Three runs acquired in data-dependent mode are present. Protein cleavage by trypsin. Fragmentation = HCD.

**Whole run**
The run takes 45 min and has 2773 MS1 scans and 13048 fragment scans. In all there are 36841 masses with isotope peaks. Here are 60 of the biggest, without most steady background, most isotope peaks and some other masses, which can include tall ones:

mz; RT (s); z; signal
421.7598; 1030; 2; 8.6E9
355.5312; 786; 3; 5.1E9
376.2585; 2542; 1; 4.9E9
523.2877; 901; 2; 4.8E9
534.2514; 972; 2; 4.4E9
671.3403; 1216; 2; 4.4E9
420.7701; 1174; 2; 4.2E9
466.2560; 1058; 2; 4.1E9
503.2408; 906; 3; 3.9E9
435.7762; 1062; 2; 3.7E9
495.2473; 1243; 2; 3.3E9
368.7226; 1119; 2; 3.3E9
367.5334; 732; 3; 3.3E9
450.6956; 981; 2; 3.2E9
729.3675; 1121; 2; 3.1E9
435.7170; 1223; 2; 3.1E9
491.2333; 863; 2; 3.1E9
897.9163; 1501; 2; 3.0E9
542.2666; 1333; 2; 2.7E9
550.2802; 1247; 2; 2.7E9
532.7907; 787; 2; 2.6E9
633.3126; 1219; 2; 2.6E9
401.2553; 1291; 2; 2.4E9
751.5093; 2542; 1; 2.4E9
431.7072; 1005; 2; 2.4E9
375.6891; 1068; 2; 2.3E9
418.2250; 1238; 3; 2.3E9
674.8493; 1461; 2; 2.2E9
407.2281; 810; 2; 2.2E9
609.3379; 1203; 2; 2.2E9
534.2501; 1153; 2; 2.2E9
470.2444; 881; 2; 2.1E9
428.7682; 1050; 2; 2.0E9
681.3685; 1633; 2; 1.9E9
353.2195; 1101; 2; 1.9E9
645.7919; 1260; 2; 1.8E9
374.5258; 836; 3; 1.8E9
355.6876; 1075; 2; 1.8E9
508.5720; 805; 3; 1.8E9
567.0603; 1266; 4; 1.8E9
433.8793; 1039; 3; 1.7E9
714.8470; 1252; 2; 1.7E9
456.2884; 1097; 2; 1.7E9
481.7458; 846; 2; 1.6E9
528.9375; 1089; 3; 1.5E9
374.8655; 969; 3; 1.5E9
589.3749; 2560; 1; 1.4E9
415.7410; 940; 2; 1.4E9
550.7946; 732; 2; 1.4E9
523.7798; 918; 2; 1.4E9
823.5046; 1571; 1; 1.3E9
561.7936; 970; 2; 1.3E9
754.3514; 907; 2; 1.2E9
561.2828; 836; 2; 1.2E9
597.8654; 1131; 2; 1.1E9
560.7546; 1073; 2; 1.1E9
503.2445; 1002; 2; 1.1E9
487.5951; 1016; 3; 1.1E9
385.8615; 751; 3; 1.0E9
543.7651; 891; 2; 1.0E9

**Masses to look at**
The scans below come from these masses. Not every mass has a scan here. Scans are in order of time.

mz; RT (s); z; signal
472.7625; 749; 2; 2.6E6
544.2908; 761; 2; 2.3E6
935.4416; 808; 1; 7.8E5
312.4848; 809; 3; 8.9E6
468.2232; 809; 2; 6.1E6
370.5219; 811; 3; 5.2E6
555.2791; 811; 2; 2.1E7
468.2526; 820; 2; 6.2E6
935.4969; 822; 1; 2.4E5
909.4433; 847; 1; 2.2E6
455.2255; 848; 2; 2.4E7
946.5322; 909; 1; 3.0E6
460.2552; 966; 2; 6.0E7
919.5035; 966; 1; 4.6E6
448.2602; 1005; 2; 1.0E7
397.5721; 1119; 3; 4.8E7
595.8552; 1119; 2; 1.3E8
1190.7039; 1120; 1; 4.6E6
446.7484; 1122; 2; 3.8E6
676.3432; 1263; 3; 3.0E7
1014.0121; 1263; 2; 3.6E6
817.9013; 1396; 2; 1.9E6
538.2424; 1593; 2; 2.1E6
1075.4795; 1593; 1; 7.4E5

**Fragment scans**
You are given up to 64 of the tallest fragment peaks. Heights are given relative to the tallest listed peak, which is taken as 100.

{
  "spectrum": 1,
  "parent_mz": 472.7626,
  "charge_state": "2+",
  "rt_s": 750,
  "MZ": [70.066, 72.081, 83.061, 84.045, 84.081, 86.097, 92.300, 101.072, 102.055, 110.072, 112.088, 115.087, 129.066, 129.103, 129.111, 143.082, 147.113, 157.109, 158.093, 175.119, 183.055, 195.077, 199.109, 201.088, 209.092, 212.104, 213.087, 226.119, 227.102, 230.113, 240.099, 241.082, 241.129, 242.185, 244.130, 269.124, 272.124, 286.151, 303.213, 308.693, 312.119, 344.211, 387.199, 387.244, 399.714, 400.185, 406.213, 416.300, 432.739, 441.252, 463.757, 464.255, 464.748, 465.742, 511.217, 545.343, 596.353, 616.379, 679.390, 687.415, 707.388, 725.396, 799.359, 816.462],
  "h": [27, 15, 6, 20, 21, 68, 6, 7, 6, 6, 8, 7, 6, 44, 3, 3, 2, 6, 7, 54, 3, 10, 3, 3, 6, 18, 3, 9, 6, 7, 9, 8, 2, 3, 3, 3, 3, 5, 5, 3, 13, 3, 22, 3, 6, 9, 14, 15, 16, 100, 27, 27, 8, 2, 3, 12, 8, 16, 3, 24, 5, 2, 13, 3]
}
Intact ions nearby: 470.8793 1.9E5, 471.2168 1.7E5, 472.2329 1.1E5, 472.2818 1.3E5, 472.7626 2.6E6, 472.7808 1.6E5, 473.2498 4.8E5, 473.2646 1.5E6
Peptide call: QEAAELKR
How sure: 99%
Identified fragments: immonium E-H2O 84.045, immonium K-NH3 84.081, immonium L/I 86.097, a1 101.072, immonium E 102.055, immonium R-NH3 112.088, int AA-CO 115.087, int AA 143.082, y1-H2O 157.109, y1-NH3 158.093, y1 175.119, int EA 201.088, a2 230.113, b2-H2O 240.099, b2-NH3 241.082, int LK 242.185, int EAA 272.124, y2 303.213, y5²⁺ 308.693, b3-NH3 312.119, y6²⁺ 344.211, b4 400.185, y3 416.300, prec-H2O²⁺ 463.757, prec-NH3²⁺ 464.255, b5-H2O 511.217, y4 545.343, y5 616.379, y6 687.415, y7 816.462

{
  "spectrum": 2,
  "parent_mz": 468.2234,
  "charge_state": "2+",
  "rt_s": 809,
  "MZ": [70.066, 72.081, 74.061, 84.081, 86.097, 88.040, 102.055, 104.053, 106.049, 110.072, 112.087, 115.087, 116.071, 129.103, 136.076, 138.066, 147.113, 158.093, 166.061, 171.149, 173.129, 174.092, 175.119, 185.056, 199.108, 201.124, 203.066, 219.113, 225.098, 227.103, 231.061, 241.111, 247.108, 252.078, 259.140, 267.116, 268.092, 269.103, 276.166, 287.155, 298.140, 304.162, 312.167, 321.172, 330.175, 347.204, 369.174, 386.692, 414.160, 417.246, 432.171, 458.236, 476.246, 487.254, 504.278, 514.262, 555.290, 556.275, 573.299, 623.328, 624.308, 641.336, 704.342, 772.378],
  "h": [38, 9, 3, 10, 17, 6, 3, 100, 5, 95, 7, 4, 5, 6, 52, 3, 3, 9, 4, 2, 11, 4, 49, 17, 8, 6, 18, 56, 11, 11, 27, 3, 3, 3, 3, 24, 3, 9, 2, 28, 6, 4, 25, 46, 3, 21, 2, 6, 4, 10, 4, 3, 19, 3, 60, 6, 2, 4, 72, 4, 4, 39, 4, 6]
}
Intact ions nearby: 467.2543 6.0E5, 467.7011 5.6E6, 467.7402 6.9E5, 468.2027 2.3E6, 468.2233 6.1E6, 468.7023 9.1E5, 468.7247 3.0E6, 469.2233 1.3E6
Peptide call: YMHSLER
How sure: 99%
Identified fragments: immonium L/I 86.097, immonium E 102.055, immonium M 104.053, immonium H 110.072, immonium R-NH3 112.087, immonium Y 136.076, y1-NH3 158.093, int SL-CO 173.129, y1 175.119, int SL 201.124, int HS 225.098, a2 267.116, y2 304.162, y5-H2O²⁺ 312.167, y5²⁺ 321.172, y6²⁺ 386.692, b3-H2O 414.160, y3 417.246, b3 432.171, y4-NH3 487.254, y4 504.278, y5-H2O 623.328, y5-NH3 624.308, y5 641.336, y6 772.378

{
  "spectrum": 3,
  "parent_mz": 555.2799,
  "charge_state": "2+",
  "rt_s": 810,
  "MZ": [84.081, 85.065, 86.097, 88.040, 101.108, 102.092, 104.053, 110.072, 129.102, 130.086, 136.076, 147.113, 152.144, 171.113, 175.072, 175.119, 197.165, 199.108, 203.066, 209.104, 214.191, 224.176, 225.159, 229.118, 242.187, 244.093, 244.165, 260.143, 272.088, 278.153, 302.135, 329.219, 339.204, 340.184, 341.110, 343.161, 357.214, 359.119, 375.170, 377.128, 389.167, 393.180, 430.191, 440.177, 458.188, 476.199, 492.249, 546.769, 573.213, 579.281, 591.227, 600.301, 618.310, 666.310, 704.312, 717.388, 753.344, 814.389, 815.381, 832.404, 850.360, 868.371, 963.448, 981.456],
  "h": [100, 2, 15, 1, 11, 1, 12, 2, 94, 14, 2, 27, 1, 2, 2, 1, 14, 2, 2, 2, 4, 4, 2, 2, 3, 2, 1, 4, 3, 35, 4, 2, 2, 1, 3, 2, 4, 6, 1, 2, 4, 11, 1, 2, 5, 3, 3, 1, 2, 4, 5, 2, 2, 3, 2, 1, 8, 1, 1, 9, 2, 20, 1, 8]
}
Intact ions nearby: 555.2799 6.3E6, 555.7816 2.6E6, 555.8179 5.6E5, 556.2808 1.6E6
Peptide call: KLDSM[+15.9949]VSEGK
How sure: 99%
Identified fragments: immonium K-NH3 84.081, immonium L/I 86.097, immonium D 88.040, a1 101.108, immonium M 104.053, y1-H2O 129.102, y1-NH3 130.086, y1 147.113, a2 214.191, b2-H2O 224.176, b2-NH3 225.159, b2 242.187, y5²⁺ 260.143, a3 329.219, b3-H2O 339.204, b3-NH3 340.184, b3 357.214, prec-NH3²⁺ 546.769, y6 666.310, y7 753.344, y8-H2O 850.360, y8 868.371, b9 963.448, y9 981.456

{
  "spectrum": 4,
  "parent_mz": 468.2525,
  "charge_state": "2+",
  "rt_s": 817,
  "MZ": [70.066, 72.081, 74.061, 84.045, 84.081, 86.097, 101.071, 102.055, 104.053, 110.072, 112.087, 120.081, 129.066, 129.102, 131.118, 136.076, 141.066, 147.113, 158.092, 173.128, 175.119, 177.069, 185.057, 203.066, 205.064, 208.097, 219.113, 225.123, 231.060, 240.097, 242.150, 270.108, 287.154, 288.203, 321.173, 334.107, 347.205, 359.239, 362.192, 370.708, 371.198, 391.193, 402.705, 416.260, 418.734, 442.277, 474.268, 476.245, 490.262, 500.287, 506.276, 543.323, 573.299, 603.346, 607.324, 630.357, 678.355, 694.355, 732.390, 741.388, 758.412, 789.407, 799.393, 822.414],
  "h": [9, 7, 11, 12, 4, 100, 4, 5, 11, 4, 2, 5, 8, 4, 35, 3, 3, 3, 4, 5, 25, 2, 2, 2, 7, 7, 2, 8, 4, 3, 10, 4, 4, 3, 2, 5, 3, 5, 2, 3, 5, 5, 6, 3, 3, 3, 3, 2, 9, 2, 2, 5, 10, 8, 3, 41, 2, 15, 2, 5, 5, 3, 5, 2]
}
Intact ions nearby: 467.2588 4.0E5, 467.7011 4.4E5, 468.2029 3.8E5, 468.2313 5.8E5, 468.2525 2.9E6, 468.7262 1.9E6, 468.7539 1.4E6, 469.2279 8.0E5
Peptide call: LQSTM[+15.9949]ALR
How sure: 99%
Identified fragments: immonium T 74.061, immonium Q-NH3 84.045, immonium L/I 86.097, immonium Q 101.071, immonium M 104.053, immonium R-NH3 112.087, y1-NH3 158.092, y1 175.119, b2-NH3 225.123, b2 242.150, y2 288.203, y3 359.239, y7-H2O²⁺ 402.705, y4-CH4SO 442.277, y4 506.276, y5-CH4SO 543.323, y5 607.324, y6-CH4SO 630.357, y6 694.355, y7-CH4SO 758.412, y7 822.414

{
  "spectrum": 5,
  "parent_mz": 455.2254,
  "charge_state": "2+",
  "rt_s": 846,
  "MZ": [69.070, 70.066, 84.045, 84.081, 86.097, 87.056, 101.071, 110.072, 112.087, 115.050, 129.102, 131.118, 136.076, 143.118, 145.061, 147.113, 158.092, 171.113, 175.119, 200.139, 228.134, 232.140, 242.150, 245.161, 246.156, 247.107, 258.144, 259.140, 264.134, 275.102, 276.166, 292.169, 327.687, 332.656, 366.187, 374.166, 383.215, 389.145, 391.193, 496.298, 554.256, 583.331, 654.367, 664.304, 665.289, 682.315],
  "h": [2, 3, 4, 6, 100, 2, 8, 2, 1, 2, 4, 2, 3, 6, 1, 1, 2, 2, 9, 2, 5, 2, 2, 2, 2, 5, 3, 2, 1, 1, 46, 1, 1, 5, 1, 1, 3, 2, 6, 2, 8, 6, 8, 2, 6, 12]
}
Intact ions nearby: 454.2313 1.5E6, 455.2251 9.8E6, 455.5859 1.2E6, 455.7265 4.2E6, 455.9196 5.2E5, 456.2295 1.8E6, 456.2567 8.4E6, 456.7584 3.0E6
Peptide call: GGIQYDTR
How sure: 99%
Identified fragments: immonium Q-NH3 84.045, immonium L/I 86.097, a2 87.056, immonium Q 101.071, immonium R-NH3 112.087, b2 115.050, immonium Y 136.076, int GI-CO 143.118, y1-NH3 158.092, int GI 171.113, y1 175.119, a3 200.139, b3 228.134, int IQ 242.150, y2-NH3 259.140, y2 276.166, y5-H2O²⁺ 332.656, y3-NH3 374.166, y3 391.193, y4 554.256, y5-H2O 664.304, y5-NH3 665.289, y5 682.315

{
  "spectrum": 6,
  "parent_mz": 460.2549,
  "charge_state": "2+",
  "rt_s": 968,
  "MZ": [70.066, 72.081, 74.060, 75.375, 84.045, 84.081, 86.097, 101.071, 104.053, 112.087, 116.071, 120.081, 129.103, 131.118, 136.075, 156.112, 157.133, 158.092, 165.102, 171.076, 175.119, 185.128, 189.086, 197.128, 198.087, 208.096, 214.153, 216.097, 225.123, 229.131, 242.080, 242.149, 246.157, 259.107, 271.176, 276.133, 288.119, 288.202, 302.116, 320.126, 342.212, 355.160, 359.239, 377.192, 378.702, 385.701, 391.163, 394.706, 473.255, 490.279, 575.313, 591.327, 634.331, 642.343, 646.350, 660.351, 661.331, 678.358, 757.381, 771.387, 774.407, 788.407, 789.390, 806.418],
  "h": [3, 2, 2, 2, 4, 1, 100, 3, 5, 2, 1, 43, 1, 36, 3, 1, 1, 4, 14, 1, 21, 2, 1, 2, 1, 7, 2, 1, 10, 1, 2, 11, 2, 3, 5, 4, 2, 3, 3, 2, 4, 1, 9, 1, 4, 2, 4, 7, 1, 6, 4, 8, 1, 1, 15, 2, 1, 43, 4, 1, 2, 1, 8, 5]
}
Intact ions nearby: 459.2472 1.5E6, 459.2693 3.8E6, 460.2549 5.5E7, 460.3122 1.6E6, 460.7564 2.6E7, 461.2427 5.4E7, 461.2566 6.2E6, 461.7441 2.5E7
Compared with scan 4, the neutral mass is about 16.00 Da lighter. The peaks in common include that scan's b2, y1, y2 and y3. Shifted by that mass: that scan's y4 to 490.279, y5 to 591.327, y6 to 678.358, y7 to 806.418.
Peptide call: LQSTMALR
How sure: 99%
Identified fragments: immonium T 74.060, immonium Q-NH3 84.045, immonium L/I 86.097, immonium Q 101.071, immonium M 104.053, immonium R-NH3 112.087, int AL-CO 157.133, y1-NH3 158.092, int ST-H2O 171.076, y1 175.119, int AL 185.128, int ST 189.086, int QS-H2O 198.087, a2 214.153, int QS 216.097, b2-NH3 225.123, b2 242.149, y2-NH3 271.176, y2 288.202, int STM-H2O 302.116, int STM 320.126, y3-NH3 342.212, y3 359.239, int STMA 391.163, y7-H2O²⁺ 394.706, y4-NH3 473.255, y4 490.279, y5 591.327, y6-H2O 660.351, y6-NH3 661.331, y6 678.358, y7-H2O 788.407, y7-NH3 789.390, y7 806.418

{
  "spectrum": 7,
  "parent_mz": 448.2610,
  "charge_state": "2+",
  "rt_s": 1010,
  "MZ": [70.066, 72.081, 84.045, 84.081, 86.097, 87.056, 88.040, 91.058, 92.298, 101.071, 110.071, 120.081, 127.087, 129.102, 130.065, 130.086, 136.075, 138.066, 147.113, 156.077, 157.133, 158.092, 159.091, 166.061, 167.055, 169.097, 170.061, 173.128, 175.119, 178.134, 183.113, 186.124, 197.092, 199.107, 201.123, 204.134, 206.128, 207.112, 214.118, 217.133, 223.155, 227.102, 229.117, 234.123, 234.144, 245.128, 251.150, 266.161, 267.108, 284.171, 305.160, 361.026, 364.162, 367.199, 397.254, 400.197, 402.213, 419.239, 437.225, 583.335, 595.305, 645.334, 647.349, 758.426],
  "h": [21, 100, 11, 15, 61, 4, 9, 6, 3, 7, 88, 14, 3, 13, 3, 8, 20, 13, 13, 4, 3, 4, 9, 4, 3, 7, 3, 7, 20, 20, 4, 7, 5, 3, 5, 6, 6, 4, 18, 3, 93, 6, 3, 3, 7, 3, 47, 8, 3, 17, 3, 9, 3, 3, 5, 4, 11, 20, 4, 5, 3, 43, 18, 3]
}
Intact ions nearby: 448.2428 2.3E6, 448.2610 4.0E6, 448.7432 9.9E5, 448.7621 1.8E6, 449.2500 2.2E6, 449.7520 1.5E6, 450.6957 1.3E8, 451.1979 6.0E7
Peptide call: VNVWLHK
How sure: 98%
Identified fragments: immonium V 72.081, immonium K-NH3 84.081, immonium L/I 86.097, immonium N 87.056, immonium H 110.071, y1-H2O 129.102, y1-NH3 130.086, y1 147.113, immonium W 159.091, a2 186.124, b2-NH3 197.092, b2 214.118, y2-H2O 266.161, y2 284.171, y3 397.254, int NVW 400.197, y4 583.335

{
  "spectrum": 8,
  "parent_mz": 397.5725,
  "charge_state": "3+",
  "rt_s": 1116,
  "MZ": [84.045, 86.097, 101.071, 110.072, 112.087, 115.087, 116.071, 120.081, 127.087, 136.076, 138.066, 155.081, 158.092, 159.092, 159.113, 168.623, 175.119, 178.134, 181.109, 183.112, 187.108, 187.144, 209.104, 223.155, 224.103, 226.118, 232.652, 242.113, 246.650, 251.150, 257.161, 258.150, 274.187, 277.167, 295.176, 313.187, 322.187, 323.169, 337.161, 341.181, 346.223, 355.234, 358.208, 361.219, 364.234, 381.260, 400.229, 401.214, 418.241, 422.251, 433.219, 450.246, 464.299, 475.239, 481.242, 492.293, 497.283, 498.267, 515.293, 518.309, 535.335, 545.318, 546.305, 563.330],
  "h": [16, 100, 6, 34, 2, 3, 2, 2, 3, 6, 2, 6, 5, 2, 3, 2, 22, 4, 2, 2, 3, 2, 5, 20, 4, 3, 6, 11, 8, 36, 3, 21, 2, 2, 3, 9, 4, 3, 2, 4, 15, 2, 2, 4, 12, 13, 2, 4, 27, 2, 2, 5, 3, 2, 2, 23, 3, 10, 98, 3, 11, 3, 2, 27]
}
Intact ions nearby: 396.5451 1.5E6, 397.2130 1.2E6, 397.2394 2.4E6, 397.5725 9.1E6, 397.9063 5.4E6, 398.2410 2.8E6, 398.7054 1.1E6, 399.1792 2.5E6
Peptide call: HLLQALPGSVR
How sure: 99%
Identified fragments: immonium Q-NH3 84.045, immonium L/I 86.097, immonium Q 101.071, immonium H 110.072, immonium R-NH3 112.087, int PG-CO 127.087, int PG 155.081, y1-NH3 158.092, int SV-CO 159.113, y1 175.119, int SV 187.108, a2 223.155, int PGS-H2O 224.103, int PGS 242.113, b4²⁺ 246.650, b2 251.150, y2-NH3 257.161, y5²⁺ 258.150, y2 274.187, int LQA 313.187, int PGSV 341.181, b3-H2O 346.223, int LLQ 355.234, y3 361.219, b3 364.234, y4-H2O 400.229, y4-NH3 401.214, y4 418.241, a4 464.299, b4 492.293, y5-H2O 497.283, y5-NH3 498.267, y5 515.293, a5 535.335, b5-H2O 545.318, b5-NH3 546.305, b5 563.330

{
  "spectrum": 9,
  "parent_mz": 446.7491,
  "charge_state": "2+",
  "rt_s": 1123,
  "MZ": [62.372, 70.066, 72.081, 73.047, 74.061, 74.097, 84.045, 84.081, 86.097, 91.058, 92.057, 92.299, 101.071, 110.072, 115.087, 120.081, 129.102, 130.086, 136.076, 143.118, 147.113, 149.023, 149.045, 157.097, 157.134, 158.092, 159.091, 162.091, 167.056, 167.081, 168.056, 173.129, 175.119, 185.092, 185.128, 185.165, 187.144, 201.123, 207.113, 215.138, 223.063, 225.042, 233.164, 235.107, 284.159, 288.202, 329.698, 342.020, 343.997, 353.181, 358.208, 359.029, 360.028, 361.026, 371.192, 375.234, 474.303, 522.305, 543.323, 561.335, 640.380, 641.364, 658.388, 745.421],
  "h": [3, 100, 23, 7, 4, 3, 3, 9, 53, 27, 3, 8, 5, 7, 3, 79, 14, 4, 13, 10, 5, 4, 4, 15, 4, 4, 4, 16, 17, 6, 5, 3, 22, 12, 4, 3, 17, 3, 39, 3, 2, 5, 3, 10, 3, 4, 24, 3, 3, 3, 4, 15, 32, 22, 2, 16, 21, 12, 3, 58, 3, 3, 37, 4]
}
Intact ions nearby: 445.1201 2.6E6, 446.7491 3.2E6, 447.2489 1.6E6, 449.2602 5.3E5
Peptide call: FSPSVSLR
How sure: 99%
Identified fragments: immonium P 70.066, immonium V 72.081, immonium L/I 86.097, immonium F 120.081, int SP-CO 157.097, y1-NH3 158.092, int SP-H2O 167.081, int SL-CO 173.129, y1 175.119, int SP 185.092, int SL 201.123, a2 207.113, b2 235.107, int PSV 284.159, y2 288.202, y6²⁺ 329.698, y3-NH3 358.208, int SPSV 371.192, y3 375.234, y4 474.303, y5-H2O 543.323, y5 561.335, y6-H2O 640.380, y6-NH3 641.364, y6 658.388, y7 745.421

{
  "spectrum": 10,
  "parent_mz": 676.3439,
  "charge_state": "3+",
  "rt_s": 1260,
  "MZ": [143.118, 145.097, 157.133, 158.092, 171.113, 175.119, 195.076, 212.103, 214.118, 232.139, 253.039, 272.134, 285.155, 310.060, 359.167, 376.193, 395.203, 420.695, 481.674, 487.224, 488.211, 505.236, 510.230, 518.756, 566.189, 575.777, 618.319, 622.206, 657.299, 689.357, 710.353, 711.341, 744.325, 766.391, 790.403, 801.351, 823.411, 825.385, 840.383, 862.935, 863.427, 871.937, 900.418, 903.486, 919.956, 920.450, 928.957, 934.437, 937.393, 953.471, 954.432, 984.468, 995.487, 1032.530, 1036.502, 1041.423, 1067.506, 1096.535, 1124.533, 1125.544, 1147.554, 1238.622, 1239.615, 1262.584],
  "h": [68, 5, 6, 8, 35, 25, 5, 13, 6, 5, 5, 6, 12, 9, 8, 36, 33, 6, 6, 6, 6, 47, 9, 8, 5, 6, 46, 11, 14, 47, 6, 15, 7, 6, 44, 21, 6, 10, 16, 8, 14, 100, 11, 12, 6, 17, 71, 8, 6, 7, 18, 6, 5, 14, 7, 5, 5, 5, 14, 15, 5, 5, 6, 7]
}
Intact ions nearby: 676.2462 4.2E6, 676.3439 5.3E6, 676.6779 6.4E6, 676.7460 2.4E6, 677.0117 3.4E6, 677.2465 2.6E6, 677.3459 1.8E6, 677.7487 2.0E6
Peptide call: AVNPNIRDDELTAIESNR
How sure: 99%
Identified fragments: a2 143.118, y1-NH3 158.092, b2 171.113, y1 175.119, int NP 212.103, int VN 214.118, y2-NH3 272.134, b3 285.155, y3-NH3 359.167, y3 376.193, y4-H2O 487.224, y4-NH3 488.211, y4 505.236, y5 618.319, y6 689.357, int PNIRDD 711.341, y13²⁺ 766.391, y7 790.403, y14²⁺ 823.411, y15-H2O²⁺ 862.935, y15²⁺ 871.937, y8 903.486, y16-H2O²⁺ 919.956, y16-NH3²⁺ 920.450, y16²⁺ 928.957, b9 995.487, y9 1032.530, a10 1096.535, b10 1124.533, b10 isotope 1125.544, y10 1147.554, y11 1262.584

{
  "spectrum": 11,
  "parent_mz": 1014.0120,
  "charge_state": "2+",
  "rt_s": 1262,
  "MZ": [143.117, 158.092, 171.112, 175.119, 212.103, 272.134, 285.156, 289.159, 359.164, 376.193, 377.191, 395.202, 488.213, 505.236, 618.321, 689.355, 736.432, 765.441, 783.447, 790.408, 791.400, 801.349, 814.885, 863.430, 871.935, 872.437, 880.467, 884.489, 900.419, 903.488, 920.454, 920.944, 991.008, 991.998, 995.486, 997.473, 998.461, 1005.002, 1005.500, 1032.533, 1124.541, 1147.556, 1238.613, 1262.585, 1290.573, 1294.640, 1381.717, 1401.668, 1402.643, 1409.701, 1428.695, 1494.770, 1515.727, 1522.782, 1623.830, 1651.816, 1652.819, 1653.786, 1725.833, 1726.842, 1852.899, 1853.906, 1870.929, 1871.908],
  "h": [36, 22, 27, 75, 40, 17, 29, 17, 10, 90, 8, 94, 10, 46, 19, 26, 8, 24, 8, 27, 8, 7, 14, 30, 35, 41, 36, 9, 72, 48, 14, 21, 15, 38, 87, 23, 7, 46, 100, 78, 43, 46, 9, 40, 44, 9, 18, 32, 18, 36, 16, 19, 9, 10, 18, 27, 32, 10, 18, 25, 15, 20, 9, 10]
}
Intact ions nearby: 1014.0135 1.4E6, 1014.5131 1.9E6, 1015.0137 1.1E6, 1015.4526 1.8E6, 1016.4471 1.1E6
Same neutral mass as scan 10, in a different charge state and at about the same time. The peaks in common include scan 10's y5, y6, y7, y8, y9, y10, y11 and y15²⁺.
Peptide call: AVNPNIRDDELTAIESNR
How sure: 99%
Identified fragments: a2 143.117, y1-NH3 158.092, b2 171.112, y1 175.119, int NP 212.103, y2-NH3 272.134, b3 285.156, y2 289.159, y3-NH3 359.164, y3 376.193, y4-NH3 488.213, y4 505.236, y5 618.321, y6 689.355, b7 765.441, y7 790.408, b8-NH3 863.430, y15²⁺ 871.935, y15²⁺ isotope 872.437, b8 880.467, y8 903.488, y16-NH3²⁺ 920.454, b9 995.486, prec-H2O²⁺ 1005.002, prec-NH3²⁺ 1005.500, y9 1032.533, b10 1124.541, y10 1147.556, y11 1262.585, y12-NH3 1401.668, b13 1409.701, b14 1522.782, a15 1623.830, b15 1651.816, b15 isotope 1652.819, y15-NH3 1725.833, y15-NH3 isotope 1726.842, b17 1852.899, b17 isotope 1853.906

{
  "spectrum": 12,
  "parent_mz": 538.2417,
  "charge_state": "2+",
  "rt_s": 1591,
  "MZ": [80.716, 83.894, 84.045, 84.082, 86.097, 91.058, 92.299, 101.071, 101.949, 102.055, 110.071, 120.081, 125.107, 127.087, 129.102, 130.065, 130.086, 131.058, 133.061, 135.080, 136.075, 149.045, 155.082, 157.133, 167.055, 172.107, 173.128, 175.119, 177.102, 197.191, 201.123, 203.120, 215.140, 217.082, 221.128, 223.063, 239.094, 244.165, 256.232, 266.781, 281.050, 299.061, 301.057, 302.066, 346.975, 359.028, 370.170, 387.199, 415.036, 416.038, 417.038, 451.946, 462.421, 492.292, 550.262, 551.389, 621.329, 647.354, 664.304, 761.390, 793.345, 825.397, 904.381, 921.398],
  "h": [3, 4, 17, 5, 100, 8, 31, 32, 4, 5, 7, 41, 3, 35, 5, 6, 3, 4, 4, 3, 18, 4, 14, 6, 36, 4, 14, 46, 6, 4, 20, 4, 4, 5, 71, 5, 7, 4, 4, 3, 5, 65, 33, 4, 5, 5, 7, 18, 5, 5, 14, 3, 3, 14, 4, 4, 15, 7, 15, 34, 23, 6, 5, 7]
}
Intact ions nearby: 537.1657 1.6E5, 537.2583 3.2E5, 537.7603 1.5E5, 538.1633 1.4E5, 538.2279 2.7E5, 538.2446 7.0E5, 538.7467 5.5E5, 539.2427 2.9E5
Peptide call: GPQENYPDR
How sure: 99%
Identified fragments: immonium E-H2O 84.045, immonium Q 101.071, immonium E 102.055, a2 127.087, immonium Y 136.075, b2 155.082, y1 175.119, y3-NH3 370.170, y3 387.199, y4 550.262, y5 664.304, y6 793.345, y7-NH3 904.381, y7 921.398

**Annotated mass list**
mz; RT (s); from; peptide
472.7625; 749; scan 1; QEAAELKR
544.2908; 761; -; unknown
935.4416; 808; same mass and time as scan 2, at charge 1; YMHSLER
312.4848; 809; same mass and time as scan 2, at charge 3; YMHSLER
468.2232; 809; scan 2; YMHSLER
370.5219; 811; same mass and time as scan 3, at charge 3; KLDSM[+15.9949]VSEGK
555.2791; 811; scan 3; KLDSM[+15.9949]VSEGK
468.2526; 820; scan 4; LQSTM[+15.9949]ALR
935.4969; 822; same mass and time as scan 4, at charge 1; LQSTM[+15.9949]ALR
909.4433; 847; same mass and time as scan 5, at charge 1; GGIQYDTR
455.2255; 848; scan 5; GGIQYDTR
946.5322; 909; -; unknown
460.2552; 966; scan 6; LQSTMALR
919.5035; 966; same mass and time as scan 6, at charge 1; LQSTMALR
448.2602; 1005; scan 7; VNVWLHK
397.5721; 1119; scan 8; HLLQALPGSVR
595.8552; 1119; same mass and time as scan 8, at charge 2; HLLQALPGSVR
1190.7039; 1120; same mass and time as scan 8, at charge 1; HLLQALPGSVR
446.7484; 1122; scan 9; FSPSVSLR
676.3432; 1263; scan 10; AVNPNIRDDELTAIESNR
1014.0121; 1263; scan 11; AVNPNIRDDELTAIESNR
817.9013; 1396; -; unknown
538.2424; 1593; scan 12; GPQENYPDR
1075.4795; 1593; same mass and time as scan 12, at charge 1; GPQENYPDR